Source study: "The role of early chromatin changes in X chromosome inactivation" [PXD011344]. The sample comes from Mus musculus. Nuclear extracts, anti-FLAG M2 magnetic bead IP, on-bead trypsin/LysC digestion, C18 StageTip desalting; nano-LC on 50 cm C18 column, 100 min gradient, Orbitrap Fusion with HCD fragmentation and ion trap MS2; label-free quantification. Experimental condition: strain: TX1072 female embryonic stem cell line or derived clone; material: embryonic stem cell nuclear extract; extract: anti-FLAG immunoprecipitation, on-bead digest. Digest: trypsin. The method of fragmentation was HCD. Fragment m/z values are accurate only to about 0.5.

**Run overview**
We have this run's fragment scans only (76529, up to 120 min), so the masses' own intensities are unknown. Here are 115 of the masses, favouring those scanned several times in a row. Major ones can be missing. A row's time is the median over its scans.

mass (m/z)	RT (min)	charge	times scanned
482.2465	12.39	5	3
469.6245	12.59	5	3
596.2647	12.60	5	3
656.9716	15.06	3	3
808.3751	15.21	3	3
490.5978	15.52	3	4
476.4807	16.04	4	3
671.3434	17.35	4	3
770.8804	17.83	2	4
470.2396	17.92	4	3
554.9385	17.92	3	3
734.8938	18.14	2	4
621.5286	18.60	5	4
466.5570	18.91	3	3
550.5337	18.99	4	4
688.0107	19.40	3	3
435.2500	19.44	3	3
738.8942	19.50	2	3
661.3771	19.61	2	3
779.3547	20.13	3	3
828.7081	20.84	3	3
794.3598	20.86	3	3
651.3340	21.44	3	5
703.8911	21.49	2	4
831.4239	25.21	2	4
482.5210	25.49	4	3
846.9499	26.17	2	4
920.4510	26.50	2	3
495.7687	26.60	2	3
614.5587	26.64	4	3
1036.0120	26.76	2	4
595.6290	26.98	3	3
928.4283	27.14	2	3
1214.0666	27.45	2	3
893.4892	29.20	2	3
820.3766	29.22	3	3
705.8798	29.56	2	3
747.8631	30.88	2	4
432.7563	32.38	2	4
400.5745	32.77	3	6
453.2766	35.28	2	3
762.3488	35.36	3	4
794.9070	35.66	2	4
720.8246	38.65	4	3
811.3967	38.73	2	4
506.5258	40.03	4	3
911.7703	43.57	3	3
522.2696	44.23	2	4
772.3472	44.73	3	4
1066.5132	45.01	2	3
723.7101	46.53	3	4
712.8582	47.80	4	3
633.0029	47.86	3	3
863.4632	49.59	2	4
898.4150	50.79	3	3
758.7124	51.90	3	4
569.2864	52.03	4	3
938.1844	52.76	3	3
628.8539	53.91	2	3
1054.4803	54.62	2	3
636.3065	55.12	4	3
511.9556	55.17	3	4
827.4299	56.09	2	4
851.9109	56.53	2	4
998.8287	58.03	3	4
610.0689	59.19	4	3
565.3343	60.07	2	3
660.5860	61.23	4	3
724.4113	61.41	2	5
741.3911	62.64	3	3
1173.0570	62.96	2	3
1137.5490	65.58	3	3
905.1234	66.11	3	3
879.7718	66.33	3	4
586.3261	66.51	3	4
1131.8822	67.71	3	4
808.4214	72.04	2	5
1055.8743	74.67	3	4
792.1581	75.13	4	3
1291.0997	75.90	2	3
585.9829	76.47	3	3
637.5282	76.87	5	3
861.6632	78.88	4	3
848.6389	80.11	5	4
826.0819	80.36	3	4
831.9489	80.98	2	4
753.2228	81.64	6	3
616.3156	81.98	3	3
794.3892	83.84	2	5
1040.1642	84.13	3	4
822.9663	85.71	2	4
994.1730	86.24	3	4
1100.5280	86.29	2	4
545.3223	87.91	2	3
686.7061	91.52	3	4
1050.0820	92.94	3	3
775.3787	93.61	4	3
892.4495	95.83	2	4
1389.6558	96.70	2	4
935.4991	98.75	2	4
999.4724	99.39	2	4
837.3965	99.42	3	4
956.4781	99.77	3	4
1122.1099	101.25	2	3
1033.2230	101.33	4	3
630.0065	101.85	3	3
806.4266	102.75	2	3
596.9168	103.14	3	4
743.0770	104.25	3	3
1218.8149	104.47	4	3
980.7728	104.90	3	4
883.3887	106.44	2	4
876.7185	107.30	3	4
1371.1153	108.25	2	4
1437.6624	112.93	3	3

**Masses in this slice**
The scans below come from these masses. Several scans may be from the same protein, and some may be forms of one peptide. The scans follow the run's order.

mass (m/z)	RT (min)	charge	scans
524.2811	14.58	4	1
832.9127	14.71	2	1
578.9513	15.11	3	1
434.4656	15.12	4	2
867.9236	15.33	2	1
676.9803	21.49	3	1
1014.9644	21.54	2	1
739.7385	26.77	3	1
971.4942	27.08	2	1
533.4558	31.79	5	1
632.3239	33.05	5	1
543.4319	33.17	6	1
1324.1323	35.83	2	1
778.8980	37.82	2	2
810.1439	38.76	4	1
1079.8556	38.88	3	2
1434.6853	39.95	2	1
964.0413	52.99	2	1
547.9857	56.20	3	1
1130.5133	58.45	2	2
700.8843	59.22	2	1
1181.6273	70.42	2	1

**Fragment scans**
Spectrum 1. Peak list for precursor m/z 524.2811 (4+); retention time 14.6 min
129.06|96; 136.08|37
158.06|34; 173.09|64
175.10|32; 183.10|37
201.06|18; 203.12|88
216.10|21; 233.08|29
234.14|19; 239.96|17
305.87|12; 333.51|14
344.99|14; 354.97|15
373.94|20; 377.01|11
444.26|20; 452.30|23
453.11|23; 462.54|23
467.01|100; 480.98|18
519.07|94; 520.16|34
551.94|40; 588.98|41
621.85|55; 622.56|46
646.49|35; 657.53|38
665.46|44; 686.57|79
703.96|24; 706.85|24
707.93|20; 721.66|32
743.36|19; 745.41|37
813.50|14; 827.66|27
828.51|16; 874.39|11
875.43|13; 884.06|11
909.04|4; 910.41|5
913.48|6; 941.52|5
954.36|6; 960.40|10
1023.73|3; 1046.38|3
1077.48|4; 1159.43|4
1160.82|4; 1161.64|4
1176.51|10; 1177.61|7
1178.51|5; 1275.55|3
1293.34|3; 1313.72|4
Peak labels:
y1 175.10
a2 203.12
y8²⁺ 480.98
y4 519.07
y4 iso1 520.16
y14³⁺ 551.94
y10²⁺ 588.98
y11²⁺ 657.53
y12²⁺ 706.85
y6 745.41
y14²⁺ 827.66
y15-NH3²⁺ or y15-H2O²⁺ 875.43
y15²⁺ 884.06
y8 960.40
y10-NH3 1159.43
y10 1176.51
y10 iso1 1177.61
y11 1313.72
Sequence: MVPIKIVHSESQPEKESR - near certain

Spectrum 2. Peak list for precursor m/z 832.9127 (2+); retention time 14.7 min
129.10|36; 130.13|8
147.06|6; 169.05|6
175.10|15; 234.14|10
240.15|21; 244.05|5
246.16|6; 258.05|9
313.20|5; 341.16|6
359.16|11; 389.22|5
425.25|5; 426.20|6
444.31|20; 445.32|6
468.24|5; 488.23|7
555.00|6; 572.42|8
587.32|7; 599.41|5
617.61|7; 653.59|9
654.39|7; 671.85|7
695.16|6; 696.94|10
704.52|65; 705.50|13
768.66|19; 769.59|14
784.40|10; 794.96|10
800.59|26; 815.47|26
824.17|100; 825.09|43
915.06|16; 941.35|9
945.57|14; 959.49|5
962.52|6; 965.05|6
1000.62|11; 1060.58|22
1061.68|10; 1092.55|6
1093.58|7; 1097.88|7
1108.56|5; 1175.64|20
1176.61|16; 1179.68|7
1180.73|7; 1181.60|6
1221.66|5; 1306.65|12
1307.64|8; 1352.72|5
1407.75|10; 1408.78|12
Peak labels:
y1 175.10
b2-H2O 240.15
y2 246.16
b2 258.05
b3-H2O 341.16
b3 or y3 359.16
y4 488.23
b5-H2O 587.32
y5-H2O 599.41
y6 or y12²⁺ 704.52
y13²⁺ 768.66
y7-NH3 or b7-H2O 815.47
parent-H2O²⁺ 824.17
y8 945.57
y9 1060.58
y9 iso1 1061.68
y10 1175.64
y10 iso1 1176.61
y11 or b11 1306.65
y12 1407.75
Sequence: EKTMDDLKSEELAR - near certain

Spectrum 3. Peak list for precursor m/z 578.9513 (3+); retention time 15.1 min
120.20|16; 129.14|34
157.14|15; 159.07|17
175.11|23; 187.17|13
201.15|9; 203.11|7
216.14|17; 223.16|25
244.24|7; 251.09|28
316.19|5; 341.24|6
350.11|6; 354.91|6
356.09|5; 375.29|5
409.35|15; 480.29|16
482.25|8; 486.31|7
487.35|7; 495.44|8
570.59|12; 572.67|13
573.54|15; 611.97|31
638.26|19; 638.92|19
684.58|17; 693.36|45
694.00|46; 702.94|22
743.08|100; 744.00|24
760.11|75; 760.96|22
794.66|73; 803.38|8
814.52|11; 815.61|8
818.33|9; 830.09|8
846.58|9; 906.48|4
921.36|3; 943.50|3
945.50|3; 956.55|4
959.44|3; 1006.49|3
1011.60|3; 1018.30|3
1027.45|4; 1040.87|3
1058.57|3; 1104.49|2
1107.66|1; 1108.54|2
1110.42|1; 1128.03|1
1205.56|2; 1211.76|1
Peak labels:
imm F 120.20
y1 175.11
a2 223.16
b2 251.09
b3 350.11
y6²⁺ 354.91
y3 409.35
y4 480.29
y10²⁺ 611.97
y11-H2O²⁺ 684.58
y11²⁺ 693.36
y12²⁺ 743.08
y13²⁺ 794.66
b8 1027.45
b9-H2O 1108.54
Sequence: FCVYTRQEVEAPHR - near certain

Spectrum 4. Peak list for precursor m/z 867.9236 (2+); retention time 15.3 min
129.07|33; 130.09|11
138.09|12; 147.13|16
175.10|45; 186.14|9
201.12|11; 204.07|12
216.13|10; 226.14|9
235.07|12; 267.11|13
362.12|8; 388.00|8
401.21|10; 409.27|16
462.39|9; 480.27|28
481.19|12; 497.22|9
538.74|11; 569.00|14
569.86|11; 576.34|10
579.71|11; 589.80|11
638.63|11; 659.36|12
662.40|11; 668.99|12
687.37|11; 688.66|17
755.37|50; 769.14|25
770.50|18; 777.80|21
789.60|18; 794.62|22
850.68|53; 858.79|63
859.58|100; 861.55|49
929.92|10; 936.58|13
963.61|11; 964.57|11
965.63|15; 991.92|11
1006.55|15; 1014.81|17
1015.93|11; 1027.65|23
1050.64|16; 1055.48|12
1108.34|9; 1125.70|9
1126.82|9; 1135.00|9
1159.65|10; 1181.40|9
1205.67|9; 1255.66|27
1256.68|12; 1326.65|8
The same neutral mass as scan 3, at another charge and at about the same time. The peaks in common include that scan's b8, y1, y3, y4 and y13²⁺.
Peak labels:
y1 175.10
y3 409.27
y4-H2O 462.39
y4 480.27
y4 iso1 481.19
b6 770.50
y13²⁺ 794.62
parent-H2O²⁺ 858.79
y8 965.63
b8 1027.65
y10-NH3 1205.67
b10 1255.66
b10 iso1 1256.68
b11 1326.65
Sequence: FCVYTRQEVEAPHR - near certain

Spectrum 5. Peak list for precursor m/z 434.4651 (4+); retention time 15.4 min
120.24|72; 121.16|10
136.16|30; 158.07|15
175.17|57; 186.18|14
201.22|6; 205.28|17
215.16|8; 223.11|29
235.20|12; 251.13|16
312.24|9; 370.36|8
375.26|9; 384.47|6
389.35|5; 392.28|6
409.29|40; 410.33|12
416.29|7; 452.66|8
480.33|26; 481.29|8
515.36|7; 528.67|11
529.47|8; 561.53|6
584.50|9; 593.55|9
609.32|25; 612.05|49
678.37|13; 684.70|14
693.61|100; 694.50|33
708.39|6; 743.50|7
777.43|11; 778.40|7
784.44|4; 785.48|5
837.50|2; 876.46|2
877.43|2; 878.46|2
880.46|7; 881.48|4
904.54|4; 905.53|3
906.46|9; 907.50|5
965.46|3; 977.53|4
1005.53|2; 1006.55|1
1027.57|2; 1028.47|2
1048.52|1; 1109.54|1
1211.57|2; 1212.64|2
The same neutral mass as scan 3, in a different charge state and at about the same time. Recurring here: scan 3's b2, b8, y1, y3, y4, y10²⁺ and y11²⁺.
Peak labels:
imm F 120.24
imm Y 136.16
y1-NH3 158.07
y1 175.17
y3²⁺ 205.28
a2 223.11
b2 251.13
y2 312.24
y3-NH3 392.28
y3 409.29
y3 iso1 410.33
y4 480.33
y4 iso1 481.29
y9²⁺ 561.53
y5 609.32
y10²⁺ 612.05
y11²⁺ 693.61
y6 708.39
y13-H2O²⁺ 785.48
y7 837.50
b7-H2O 880.46
y8 965.46
b8 1027.57
b8 iso1 1028.47
b9-NH3 1109.54
Sequence: FCVYTRQEVEAPHR - near certain

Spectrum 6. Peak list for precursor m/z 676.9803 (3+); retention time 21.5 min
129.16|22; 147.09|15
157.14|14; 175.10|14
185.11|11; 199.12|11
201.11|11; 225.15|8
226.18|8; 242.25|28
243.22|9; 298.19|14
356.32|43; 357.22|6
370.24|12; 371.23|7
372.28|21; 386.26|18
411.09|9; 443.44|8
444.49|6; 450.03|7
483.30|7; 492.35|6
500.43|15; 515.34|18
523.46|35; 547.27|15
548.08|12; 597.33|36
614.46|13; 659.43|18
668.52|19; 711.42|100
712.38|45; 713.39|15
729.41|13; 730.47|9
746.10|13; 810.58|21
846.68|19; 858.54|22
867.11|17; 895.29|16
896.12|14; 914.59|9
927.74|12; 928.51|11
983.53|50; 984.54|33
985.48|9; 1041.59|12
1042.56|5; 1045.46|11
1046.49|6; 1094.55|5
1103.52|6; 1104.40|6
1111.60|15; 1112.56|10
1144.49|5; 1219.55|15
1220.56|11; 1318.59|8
Peak labels:
a2 147.09
b2-H2O or y1-H2O 157.14
b2 or y1 175.10
y6²⁺ 356.32
y3 386.26
y4 515.34
a6 547.27
y5-NH3 597.33
y5 614.46
y11²⁺ 659.43
y6 711.42
y7 810.58
b11 1219.55
b11 iso1 1220.56
b12 1318.59
Sequence: SSPSTDHYSQEVPVEPNR - very likely

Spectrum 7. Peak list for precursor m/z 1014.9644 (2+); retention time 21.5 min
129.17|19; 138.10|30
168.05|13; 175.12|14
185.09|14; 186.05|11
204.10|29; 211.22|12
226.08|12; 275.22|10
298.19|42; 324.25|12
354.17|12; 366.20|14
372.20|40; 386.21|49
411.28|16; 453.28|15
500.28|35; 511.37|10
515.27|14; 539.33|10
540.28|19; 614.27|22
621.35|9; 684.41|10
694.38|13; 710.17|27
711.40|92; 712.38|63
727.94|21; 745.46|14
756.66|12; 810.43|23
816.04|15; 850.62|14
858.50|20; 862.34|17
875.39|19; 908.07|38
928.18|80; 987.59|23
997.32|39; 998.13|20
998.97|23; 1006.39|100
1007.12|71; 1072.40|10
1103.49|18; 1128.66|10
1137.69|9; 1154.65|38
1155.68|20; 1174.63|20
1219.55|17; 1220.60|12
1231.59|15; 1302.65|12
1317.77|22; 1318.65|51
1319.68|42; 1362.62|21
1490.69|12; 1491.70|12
Same neutral mass as scan 6, in a different charge state and at about the same time. Shared peaks include scan 6's b11, b12, y3, y4, y5, y6 and y7.
Peak labels:
b2 or y1 175.12
y3 386.21
y4 515.27
y5 614.27
a7 684.41
b7-H2O or y6-NH3 694.38
y6 711.40
y12²⁺ 727.94
y7 810.43
b8 875.39
y16²⁺ or b17²⁺ 928.18
parent-H2O²⁺ 1006.39
b10-H2O 1072.40
y10-NH3 1137.69
y10 1154.65
y10 iso1 1155.68
b11 1219.55
b11 iso1 1220.60
y11 1317.77
b12 1318.65
b12 iso1 1319.68
Sequence: SSPSTDHYSQEVPVEPNR - near certain

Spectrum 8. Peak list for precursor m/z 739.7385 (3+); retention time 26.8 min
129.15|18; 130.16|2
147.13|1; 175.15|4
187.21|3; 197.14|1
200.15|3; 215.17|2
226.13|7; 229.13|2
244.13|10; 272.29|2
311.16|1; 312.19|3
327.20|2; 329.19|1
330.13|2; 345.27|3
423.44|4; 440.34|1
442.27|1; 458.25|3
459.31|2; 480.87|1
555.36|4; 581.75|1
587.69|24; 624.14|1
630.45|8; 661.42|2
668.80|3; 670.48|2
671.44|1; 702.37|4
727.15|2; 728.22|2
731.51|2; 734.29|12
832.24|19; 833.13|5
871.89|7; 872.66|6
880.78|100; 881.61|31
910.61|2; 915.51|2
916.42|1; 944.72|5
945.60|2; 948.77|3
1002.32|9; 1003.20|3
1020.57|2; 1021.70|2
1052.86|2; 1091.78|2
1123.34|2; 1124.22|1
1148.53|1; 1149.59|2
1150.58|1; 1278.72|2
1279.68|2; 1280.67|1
Peak labels:
y1 175.15
a2 187.21
b2 215.17
b3-H2O 312.19
y7²⁺ 423.44
b4 458.25
y15³⁺ 587.69
y16³⁺ 630.45
y11²⁺ 670.48
y18³⁺ 702.37
y12²⁺ 727.15
y14²⁺ 832.24
y15²⁺ 880.78
y16²⁺ 944.72
b17-H2O²⁺ 948.77
y17²⁺ 1002.32
y18²⁺ 1052.86
Sequence: LTDKPPLLIHEDNSARIER - near certain

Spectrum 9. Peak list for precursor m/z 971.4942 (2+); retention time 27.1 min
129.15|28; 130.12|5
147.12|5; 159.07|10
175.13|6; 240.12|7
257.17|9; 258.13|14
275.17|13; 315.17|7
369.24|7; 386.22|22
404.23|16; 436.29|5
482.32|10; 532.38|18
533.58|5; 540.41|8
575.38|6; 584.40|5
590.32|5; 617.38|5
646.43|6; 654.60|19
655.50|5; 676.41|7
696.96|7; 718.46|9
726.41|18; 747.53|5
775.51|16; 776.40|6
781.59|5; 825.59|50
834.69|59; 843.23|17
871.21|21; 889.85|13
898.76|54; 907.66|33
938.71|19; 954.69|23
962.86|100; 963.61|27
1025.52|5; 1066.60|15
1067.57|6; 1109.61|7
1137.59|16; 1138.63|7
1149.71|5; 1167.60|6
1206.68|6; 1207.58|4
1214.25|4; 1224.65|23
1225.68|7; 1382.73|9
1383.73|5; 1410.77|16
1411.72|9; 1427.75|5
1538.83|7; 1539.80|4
Peak labels:
a1 or y1-H2O 129.15
y1 147.12
imm W 159.07
y2-H2O 257.17
y2-NH3 258.13
y2 275.17
y3-H2O 386.22
y3 404.23
y4 532.38
b5 575.38
y9²⁺ 584.40
b6 646.43
y5 718.46
a7 747.53
b7 775.51
b7 iso1 776.40
b14-H2O²⁺ 825.59
b14²⁺ 834.69
b15²⁺ 898.76
b8 938.71
parent-H2O²⁺ 962.86
b9 1066.60
b9 iso1 1067.57
a10 1109.61
b10 1137.59
b10 iso1 1138.63
y9-H2O 1149.71
y9 1167.60
b11-H2O 1206.68
b11 1224.65
b11 iso1 1225.68
a12 1382.73
b12 1410.77
b12 iso1 1411.72
b13 1538.83
b13 iso1 1539.80
Sequence: RLGTFAEYQASWKEQK - near certain

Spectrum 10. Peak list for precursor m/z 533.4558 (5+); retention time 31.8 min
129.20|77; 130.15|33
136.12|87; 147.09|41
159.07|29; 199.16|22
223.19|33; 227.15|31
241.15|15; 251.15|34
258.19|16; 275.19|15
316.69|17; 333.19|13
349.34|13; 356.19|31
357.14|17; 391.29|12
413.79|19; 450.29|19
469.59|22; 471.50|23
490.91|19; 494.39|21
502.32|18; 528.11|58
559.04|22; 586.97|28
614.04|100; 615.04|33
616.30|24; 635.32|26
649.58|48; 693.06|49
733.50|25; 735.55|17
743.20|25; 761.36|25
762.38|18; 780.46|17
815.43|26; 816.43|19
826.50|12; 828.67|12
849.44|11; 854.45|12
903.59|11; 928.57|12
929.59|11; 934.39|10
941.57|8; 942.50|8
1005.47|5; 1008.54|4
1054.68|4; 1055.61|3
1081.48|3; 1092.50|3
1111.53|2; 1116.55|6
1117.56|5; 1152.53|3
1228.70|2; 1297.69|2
Peak labels:
y1-H2O 129.20
imm Y 136.12
y1 147.09
y2-NH3 or b2-H2O 258.19
y2 275.19
b5²⁺ 316.69
y3-H2O 356.19
b3 391.29
y7²⁺ 413.79
y8²⁺ 471.50
b8²⁺ 494.39
y9²⁺ 528.11
b9²⁺ 559.04
y11²⁺ 614.04
y17³⁺ 635.32
y12²⁺ 649.58
y13²⁺ 693.06
b6-H2O 743.20
b6 761.36
y7 826.50
y16²⁺ 903.59
y8 941.57
y9 1054.68
y9 iso1 1055.61
b9 1116.55
b9 iso1 1117.56
y10-NH3 1152.53
y12 1297.69
Sequence: M[+15.9949]KDLQEPEEYSAGDLDHDLSVKK - near certain

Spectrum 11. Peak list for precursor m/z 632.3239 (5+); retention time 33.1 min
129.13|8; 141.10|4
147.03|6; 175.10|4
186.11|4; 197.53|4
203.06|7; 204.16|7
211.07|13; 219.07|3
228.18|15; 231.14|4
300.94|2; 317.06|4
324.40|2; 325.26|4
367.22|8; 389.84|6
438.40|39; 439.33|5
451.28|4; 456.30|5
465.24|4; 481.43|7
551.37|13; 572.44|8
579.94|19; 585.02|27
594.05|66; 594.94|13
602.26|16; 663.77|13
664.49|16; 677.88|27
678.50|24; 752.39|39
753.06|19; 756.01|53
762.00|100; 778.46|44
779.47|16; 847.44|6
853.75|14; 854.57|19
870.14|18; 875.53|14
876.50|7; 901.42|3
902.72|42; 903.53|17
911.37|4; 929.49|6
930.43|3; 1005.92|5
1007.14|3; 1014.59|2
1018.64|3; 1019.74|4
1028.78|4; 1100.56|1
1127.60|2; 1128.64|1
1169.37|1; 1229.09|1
Peak labels:
y1-H2O 129.13
y1 147.03
y2-H2O 186.11
b2-NH3 211.07
b2 228.18
b3 325.26
y3 367.22
y7²⁺ 389.84
y8²⁺ 438.40
b8²⁺ 451.28
y4 481.43
b5 551.37
b11-H2O²⁺ 585.02
b11²⁺ 594.05
y17³⁺ or b17³⁺ 602.26
b13²⁺ or y13²⁺ 677.88
y22³⁺ 753.06
y14²⁺ 756.01
b22³⁺ 762.00
y7 778.46
y7 iso1 779.47
y16²⁺ 853.75
y25³⁺ 870.14
y8 875.53
y8 iso1 876.50
b8 901.42
b17²⁺ or y17²⁺ 902.72
Sequence: ARPPEPRPPSTPAPPVRDSCSSPPSLNYGK - near certain

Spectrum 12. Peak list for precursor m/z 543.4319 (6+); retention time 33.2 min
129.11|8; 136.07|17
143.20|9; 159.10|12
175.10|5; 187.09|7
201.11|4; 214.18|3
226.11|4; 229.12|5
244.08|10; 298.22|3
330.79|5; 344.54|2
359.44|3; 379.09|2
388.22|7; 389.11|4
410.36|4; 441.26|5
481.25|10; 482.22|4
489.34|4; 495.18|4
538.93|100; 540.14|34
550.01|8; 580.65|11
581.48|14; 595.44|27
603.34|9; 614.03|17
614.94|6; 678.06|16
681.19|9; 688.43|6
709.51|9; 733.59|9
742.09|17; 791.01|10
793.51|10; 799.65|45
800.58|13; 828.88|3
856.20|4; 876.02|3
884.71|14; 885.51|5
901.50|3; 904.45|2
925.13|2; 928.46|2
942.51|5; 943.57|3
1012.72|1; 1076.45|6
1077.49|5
Peak labels:
imm Y 136.07
b3-H2O 214.18
b4 388.22
y3 441.26
b9²⁺ 481.25
b10²⁺ 538.93
y8²⁺ 550.01
b11²⁺ 595.44
y9²⁺ or y15³⁺ 614.03
y10²⁺ 678.06
b6 688.43
b13²⁺ 709.51
y11²⁺ 742.09
y12²⁺ 799.65
y14²⁺ 884.71
y7 942.51
y7 iso1 943.57
b10 1076.45
b10 iso1 1077.49
Sequence: SSGRYHSADDILDAGLDQQQRPQYIHER - near certain

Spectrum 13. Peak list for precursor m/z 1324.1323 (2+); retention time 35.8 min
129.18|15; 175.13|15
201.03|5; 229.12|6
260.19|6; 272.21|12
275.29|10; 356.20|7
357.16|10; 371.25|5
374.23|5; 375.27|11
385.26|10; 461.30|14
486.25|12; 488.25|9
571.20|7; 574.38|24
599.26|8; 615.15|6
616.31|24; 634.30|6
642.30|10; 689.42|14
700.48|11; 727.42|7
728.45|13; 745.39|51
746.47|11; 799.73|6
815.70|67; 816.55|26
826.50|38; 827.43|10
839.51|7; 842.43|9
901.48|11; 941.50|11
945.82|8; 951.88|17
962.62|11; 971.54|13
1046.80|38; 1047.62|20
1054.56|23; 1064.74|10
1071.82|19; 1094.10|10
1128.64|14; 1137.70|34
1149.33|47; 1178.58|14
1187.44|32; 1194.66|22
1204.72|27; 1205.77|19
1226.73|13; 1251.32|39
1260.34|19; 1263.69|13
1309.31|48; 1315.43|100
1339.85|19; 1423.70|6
Relative to scan 10, the neutral mass is about 15.99 Da lighter. Recurring here: that scan's y2, y7, y8 and y9. Shifted by that mass: scan 10's b3 to 375.27, b6 to 745.39.
Peak labels:
y1-H2O 129.18
b2 260.19
y2 275.29
y3-H2O 356.20
b3-H2O 357.16
y3 374.23
b3 375.27
y4 461.30
b4 488.25
y5 574.38
b5-NH3 599.26
b5 616.31
y6 689.42
b6-H2O 727.42
b6-NH3 728.45
b6 745.39
b6 iso1 746.47
y7 826.50
y7 iso1 827.43
b7 842.43
y8 941.50
y17²⁺ 951.88
b8 971.54
y9 1054.56
b19²⁺ 1094.10
b21²⁺ 1187.44
y21²⁺ 1194.66
y11 1226.73
b22²⁺ 1251.32
b10 1263.69
parent-H2O²⁺ 1315.43
Sequence: MKDLQEPEEYSAGDLDHDLSVKK - near certain

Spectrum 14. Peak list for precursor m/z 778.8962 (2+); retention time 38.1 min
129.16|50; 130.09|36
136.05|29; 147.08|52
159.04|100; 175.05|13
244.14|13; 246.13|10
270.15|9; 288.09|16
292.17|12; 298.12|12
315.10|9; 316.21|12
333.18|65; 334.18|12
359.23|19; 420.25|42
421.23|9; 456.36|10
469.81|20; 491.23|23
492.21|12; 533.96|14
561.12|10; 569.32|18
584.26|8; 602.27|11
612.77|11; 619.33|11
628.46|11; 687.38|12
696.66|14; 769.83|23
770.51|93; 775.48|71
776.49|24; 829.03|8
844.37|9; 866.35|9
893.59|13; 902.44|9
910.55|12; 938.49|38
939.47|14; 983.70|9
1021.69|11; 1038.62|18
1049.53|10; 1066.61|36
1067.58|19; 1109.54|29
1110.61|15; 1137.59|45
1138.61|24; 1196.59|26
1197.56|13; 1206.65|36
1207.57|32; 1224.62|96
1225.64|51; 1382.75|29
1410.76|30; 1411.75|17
Against scan 9, this peptide measures about 385.20 Da lighter. Recurring here: scan 9's b7, b8, b9, b10, b11, b12 and y1. Moved by the same mass: that scan's y5 to 333.18 (y2 here).
Peak labels:
a1 129.16
imm Y 136.05
y1 147.08
imm W 159.04
b2 270.15
y2-NH3 316.21
y2 333.18
y3 420.25
y3 iso1 421.23
y7²⁺ 456.36
b8²⁺ 469.81
y4 491.23
b9²⁺ 533.96
b10²⁺ 569.32
y5-NH3 602.27
y5 619.33
b6-H2O 628.46
parent-H2O²⁺ 769.83
b7 775.48
b7 iso1 776.49
b8 938.49
b8 iso1 939.47
b9-NH3 1049.53
b9 1066.61
b9 iso1 1067.58
a10 1109.54
b10 1137.59
b10 iso1 1138.61
a11 1196.59
b11-H2O 1206.65
b11-H2O iso1 1207.57
b11 1224.62
b11 iso1 1225.64
a12 or y12-H2O 1382.75
b12 1410.76
b12 iso1 1411.75
Sequence: RLGTFAEYQASWK - near certain

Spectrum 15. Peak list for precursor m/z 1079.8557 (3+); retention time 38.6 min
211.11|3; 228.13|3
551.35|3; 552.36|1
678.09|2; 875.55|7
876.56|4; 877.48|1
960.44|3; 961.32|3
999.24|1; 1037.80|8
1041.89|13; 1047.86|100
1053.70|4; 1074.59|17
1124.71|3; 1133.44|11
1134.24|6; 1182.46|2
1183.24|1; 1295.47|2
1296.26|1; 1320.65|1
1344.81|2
Peak labels:
b2-NH3 211.11
b2 228.13
b5 551.35
b5 iso1 552.36
y8 875.55
y8 iso1 876.56
b18²⁺ 960.44
b22-H3PO4²⁺ 1133.44
b22²⁺ 1182.46
Sequence: ARPPEPRPPSTPAPPVRDSCSS[+79.9663]PPSLNYGK - long shot; alternatively ARPPEPRPPSTPAPPVRDSCS[+79.9663]SPPSLNYGK - long shot; alternatively ARPPEPRPPSTPAPPVRDS[+79.9663]CSSPPSLNYGK - long shot

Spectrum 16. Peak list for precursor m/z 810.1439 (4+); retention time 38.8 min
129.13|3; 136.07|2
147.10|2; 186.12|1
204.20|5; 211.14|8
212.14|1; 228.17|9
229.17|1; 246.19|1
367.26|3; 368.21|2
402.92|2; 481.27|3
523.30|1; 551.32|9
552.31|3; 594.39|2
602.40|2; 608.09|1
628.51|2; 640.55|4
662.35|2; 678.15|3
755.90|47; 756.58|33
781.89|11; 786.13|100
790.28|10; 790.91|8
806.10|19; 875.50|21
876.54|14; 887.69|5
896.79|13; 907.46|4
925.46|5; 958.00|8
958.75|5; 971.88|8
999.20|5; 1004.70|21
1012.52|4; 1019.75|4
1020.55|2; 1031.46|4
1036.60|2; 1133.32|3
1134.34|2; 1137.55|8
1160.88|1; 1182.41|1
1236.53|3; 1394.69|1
Compared with scan 11, the neutral mass is about 79.96 Da heavier. The peaks in common include scan 11's b2, b5, y1, y3, y4 and y8. Shifted by that mass, divided by the ion's charge: that scan's y25³⁺ to 896.79.
Peak labels:
y1-H2O 129.13
imm Y 136.07
y1 147.10
y2 204.20
b2-NH3 211.14
b2 228.17
y3 367.26
b7²⁺ 402.92
y4 481.27
b5 551.32
b5 iso1 552.31
y5 594.39
b18³⁺ 640.55
b13²⁺ 678.15
b22-H3PO4³⁺ 755.90
parent-H3PO4⁴⁺ 786.13
y8 875.50
y8 iso1 876.54
y25³⁺ 896.79
b27-H3PO4³⁺ 925.46
b27³⁺ 958.00
y10-H3PO4 1031.46
b22-H3PO4²⁺ 1133.32
Sequence: ARPPEPRPPSTPAPPVRDSCSS[+79.9663]PPSLNYGK - toss-up; alternatively ARPPEPRPPSTPAPPVRDSCS[+79.9663]SPPSLNYGK - long shot; alternatively ARPPEPRPPSTPAPPVRDS[+79.9663]CSSPPSLNYGK - long shot; alternatively ARPPEPRPPST[+79.9663]PAPPVRDSCSSPPSLNYGK - long shot

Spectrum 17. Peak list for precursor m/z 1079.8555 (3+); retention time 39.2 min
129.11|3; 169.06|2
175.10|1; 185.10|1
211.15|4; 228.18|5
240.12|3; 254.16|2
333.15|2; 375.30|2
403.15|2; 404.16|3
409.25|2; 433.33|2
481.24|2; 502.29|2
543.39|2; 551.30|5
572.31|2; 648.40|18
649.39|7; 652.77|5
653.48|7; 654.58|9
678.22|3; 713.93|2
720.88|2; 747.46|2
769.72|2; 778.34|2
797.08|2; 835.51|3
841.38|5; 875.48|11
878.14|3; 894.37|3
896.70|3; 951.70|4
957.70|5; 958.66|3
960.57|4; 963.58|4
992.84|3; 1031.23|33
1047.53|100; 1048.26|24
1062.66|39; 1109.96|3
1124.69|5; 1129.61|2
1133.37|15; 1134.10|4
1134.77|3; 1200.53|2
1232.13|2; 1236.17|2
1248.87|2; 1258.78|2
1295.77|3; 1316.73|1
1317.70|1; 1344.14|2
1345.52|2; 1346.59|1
Relative to scan 11, the neutral mass is about 79.96 Da heavier. The peaks in common include scan 11's b2, b5, y7 and y8.
Peak labels:
y1-H2O 129.11
b2-NH3 211.15
b2 228.18
b5 551.30
b6 648.40
b6 iso1 649.39
y7 778.34
y8 875.48
b29³⁺ 1031.23
parent-H3PO4³⁺ 1047.53
y10 1129.61
b22-H3PO4²⁺ 1133.37
y25²⁺ 1344.14
Sequence: ARPPEPRPPSTPAPPVRDSCSS[+79.9663]PPSLNYGK - likely; alternatively ARPPEPRPPSTPAPPVRDSCS[+79.9663]SPPSLNYGK - long shot

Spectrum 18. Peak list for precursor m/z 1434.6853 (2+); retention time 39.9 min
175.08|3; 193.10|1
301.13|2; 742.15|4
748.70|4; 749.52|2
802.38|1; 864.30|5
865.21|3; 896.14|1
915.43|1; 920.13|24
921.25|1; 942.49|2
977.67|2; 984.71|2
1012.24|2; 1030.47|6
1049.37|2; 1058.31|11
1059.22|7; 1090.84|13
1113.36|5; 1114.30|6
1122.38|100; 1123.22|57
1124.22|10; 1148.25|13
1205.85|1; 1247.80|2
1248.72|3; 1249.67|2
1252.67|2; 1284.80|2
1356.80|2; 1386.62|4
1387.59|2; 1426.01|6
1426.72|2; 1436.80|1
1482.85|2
Peak labels:
y1 175.08
b2 301.13
b7 802.38
b8 915.43
y15²⁺ 920.13
y7 942.49
b9 1030.47
y18²⁺ 1090.84
y19²⁺ 1148.25
y22²⁺ 1284.80
b13 1386.62
b13 iso1 1387.59
y11 1482.85
Sequence: YHSADDILDAGLDQQQRPQYIHER - very likely

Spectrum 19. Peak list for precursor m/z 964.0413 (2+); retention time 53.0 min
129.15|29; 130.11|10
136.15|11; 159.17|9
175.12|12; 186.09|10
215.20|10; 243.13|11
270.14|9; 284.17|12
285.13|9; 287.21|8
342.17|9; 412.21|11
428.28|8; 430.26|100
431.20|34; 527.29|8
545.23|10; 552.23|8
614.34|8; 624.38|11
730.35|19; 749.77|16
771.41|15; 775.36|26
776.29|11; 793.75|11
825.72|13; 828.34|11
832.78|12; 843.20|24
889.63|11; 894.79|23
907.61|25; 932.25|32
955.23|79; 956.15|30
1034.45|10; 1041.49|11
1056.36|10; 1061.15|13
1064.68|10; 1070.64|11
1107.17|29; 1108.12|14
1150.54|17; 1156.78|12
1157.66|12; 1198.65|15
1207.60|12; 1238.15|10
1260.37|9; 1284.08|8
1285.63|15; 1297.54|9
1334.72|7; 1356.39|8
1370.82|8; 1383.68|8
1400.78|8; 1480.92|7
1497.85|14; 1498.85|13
Peak labels:
y1-H2O 129.15
a2 215.20
b2 243.13
b3 342.17
y4-H2O 412.21
y4 430.26
y4 iso1 431.20
y5 545.23
a6 614.34
b6-H2O 624.38
y7 771.41
y16²⁺ 843.20
parent-H2O²⁺ 955.23
b10 1041.49
y10 1070.64
y11 1157.66
y12 1285.63
y13 1400.78
b14-NH3 1480.92
b14 1497.85
b14 iso1 1498.85
Sequence: EIVGKDKSLADILDPSVK - near certain

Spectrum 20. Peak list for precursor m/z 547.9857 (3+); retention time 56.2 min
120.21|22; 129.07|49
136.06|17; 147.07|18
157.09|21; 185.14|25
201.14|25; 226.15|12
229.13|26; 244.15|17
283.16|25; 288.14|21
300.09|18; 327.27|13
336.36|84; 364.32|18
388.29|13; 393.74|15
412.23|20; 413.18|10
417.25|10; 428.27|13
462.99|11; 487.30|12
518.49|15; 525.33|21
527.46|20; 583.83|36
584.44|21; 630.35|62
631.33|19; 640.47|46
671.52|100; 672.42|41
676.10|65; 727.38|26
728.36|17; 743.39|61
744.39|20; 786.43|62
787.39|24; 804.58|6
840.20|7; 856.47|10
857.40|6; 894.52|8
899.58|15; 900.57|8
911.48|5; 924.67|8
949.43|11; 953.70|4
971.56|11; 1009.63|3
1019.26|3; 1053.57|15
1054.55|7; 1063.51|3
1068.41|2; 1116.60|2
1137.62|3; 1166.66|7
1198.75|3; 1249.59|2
Peak labels:
y1-H2O 129.07
y1 147.07
b2-H2O 226.15
b2 244.15
y6²⁺ 336.36
y3 388.29
y7²⁺ 393.74
y4 487.30
b6 630.35
b6 iso1 631.33
y6 671.52
y6 iso1 672.42
b7 743.39
b7 iso1 744.39
y7 786.43
y7 iso1 787.39
b8 856.47
b8 iso1 857.40
y8 899.58
y8 iso1 900.57
b9 971.56
b10 1068.41
b11-H2O 1137.62
y11 1198.75
Sequence: DKSLADILDPSVKIK - near certain

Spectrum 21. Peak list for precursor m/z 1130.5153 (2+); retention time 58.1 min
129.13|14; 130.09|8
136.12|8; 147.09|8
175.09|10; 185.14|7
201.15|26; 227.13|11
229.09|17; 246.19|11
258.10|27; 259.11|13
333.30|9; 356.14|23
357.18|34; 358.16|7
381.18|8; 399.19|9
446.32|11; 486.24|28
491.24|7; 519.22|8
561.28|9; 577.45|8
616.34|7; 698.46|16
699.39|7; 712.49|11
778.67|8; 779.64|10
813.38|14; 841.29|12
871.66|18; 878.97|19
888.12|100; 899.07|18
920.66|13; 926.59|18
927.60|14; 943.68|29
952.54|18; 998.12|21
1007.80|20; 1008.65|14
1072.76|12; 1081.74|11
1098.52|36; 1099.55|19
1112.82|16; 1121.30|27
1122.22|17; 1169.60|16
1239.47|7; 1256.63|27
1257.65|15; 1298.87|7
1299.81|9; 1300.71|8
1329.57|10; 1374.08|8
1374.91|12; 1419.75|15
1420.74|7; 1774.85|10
Peak labels:
y1-H2O 129.13
imm Y 136.12
y1 147.09
a2 201.15
b2 229.09
y2 246.19
y3 333.30
b3 357.18
b3 iso1 358.16
y4 446.32
b4 486.24
y5 561.28
y6 698.46
y6 iso1 699.39
y7 or a7 813.38
b7 841.29
y16-H2O²⁺ 878.97
y16²⁺ 888.12
y8 926.59
y8 iso1 927.60
y17²⁺ 952.54
y10 1098.52
y10 iso1 1099.55
y11 1169.60
y12-NH3 1239.47
y12 1256.63
y12 iso1 1257.65
y13 1419.75
y13 iso1 1420.74
y16 1774.85
Sequence: DLQEPEEYSAGDLDHDLSVK - near certain

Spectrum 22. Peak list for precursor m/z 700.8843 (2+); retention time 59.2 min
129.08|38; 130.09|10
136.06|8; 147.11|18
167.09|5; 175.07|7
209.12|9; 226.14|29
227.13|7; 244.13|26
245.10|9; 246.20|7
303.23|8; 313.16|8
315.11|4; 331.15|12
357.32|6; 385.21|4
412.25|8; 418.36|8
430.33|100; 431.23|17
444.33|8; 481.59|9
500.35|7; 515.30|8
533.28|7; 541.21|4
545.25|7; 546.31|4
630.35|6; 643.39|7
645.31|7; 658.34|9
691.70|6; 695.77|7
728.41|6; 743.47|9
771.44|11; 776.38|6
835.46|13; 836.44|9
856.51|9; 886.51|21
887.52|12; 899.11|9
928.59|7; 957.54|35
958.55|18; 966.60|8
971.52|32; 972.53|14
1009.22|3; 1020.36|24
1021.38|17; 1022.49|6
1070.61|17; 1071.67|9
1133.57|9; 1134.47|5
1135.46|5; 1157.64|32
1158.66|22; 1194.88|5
Relative to scan 20, the neutral mass is about 241.18 Da lighter. The peaks in common include that scan's b2, b6, b7, b8, b9 and y1. Shifted by that mass: that scan's y4 to 246.20 (y2 here), y6 to 430.33 (y4 here), y7 to 545.25 (y5 here), y8 to 658.34 (y6 here), y11 to 957.54 (y9 here).
Peak labels:
y1-H2O 129.08
y1 147.11
b2-H2O 226.14
b2 244.13
y2 246.20
a3 303.23
b3-H2O 313.16
y3-H2O 315.11
b3 331.15
y4-H2O 412.25
y4 430.33
y4 iso1 431.23
b4 444.33
b5 515.30
y5 545.25
b6 630.35
y12²⁺ 643.39
y6 658.34
b7 743.47
y7 771.44
b8 856.51
y8 886.51
y8 iso1 887.52
y9 957.54
y9 iso1 958.55
b9 971.52
b9 iso1 972.53
y10 1070.61
y10 iso1 1071.67
y11 1157.64
y11 iso1 1158.66
Sequence: DKSLADILDPSVK - near certain

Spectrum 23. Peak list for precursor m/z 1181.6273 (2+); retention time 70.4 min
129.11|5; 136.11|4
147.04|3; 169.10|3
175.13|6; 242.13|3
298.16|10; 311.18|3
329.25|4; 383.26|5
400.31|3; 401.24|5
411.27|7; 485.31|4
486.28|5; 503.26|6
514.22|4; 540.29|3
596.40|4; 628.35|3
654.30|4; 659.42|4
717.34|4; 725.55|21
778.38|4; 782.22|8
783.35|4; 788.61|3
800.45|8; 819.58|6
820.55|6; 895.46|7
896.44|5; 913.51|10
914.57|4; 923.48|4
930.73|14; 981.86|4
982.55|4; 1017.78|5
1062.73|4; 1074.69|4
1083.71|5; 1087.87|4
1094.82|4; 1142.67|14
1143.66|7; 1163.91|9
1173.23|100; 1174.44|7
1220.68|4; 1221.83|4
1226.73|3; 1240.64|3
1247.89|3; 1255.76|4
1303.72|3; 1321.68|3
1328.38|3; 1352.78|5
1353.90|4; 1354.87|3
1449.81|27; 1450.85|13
Peak labels:
y1-H2O 129.11
y1 147.04
y2-H2O 242.13
b3-H2O 311.18
b3 329.25
b4-NH3 383.26
b4 400.31
y11²⁺ 628.35
b7-NH3 654.30
y5 659.42
y13²⁺ 725.55
y14²⁺ 782.22
b8 800.45
b9-H2O 895.46
b9 913.51
b9 iso1 914.57
y17²⁺ or b18²⁺ 930.73
a10 982.55
y10 1142.67
y10 iso1 1143.66
b12 1220.68
y11 1255.76
y12 1352.78
y12 iso1 1353.90
y13 1449.81
y13 iso1 1450.85
Sequence: QSLACPAELPPLPSGLERDQIK - near certain

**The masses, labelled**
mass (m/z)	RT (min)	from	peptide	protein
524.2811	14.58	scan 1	MVPIKIVHSESQPEKESR	Shroom2
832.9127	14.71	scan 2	EKTMDDLKSEELAR	Shroom2
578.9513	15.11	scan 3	FCVYTRQEVEAPHR	Shroom2
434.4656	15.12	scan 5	FCVYTRQEVEAPHR	Shroom2
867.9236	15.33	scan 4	FCVYTRQEVEAPHR	Shroom2
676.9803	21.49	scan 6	SSPSTDHYSQEVPVEPNR	Shroom2
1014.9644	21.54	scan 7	SSPSTDHYSQEVPVEPNR	Shroom2
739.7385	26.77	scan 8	LTDKPPLLIHEDNSARIER	Shroom2
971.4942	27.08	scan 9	RLGTFAEYQASWKEQK	Shroom2
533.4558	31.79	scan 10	M[+15.9949]KDLQEPEEYSAGDLDHDLSVKK	Shroom2
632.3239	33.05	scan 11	ARPPEPRPPSTPAPPVRDSCSSPPSLNYGK	Shroom2
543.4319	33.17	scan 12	SSGRYHSADDILDAGLDQQQRPQYIHER	Shroom2
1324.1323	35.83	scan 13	MKDLQEPEEYSAGDLDHDLSVKK	Shroom2
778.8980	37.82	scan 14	RLGTFAEYQASWK	Shroom2
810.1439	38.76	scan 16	ARPPEPRPPSTPAPPVRDSCSS[+79.9663]PPSLNYGK (site uncertain)	Shroom2
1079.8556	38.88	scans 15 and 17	ARPPEPRPPSTPAPPVRDSCSS[+79.9663]PPSLNYGK (site uncertain)	Shroom2
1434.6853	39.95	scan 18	YHSADDILDAGLDQQQRPQYIHER	Shroom2
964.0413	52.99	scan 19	EIVGKDKSLADILDPSVK	Shroom2
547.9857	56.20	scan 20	DKSLADILDPSVKIK	Shroom2
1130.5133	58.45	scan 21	DLQEPEEYSAGDLDHDLSVK	Shroom2
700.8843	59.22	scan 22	DKSLADILDPSVK	Shroom2
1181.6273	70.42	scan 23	QSLACPAELPPLPSGLERDQIK	Shroom2

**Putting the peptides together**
- Scans 1, 2, 3, 4, 5, 6, 7, 8, 9, 10, 11, 12, 13, 14, 16, 17, 18, 19, 20, 21, 22 and 23: 16 peptides of Protein Shroom2 (Shroom2, A2ALU4). These scans cover residues 907-922, 929-956, 959-976, 1051-1069, 1079-1118, 1130-1173, 1176-1209 and 1280-1302 of its 1481 residues. Scan 15 may belong here too.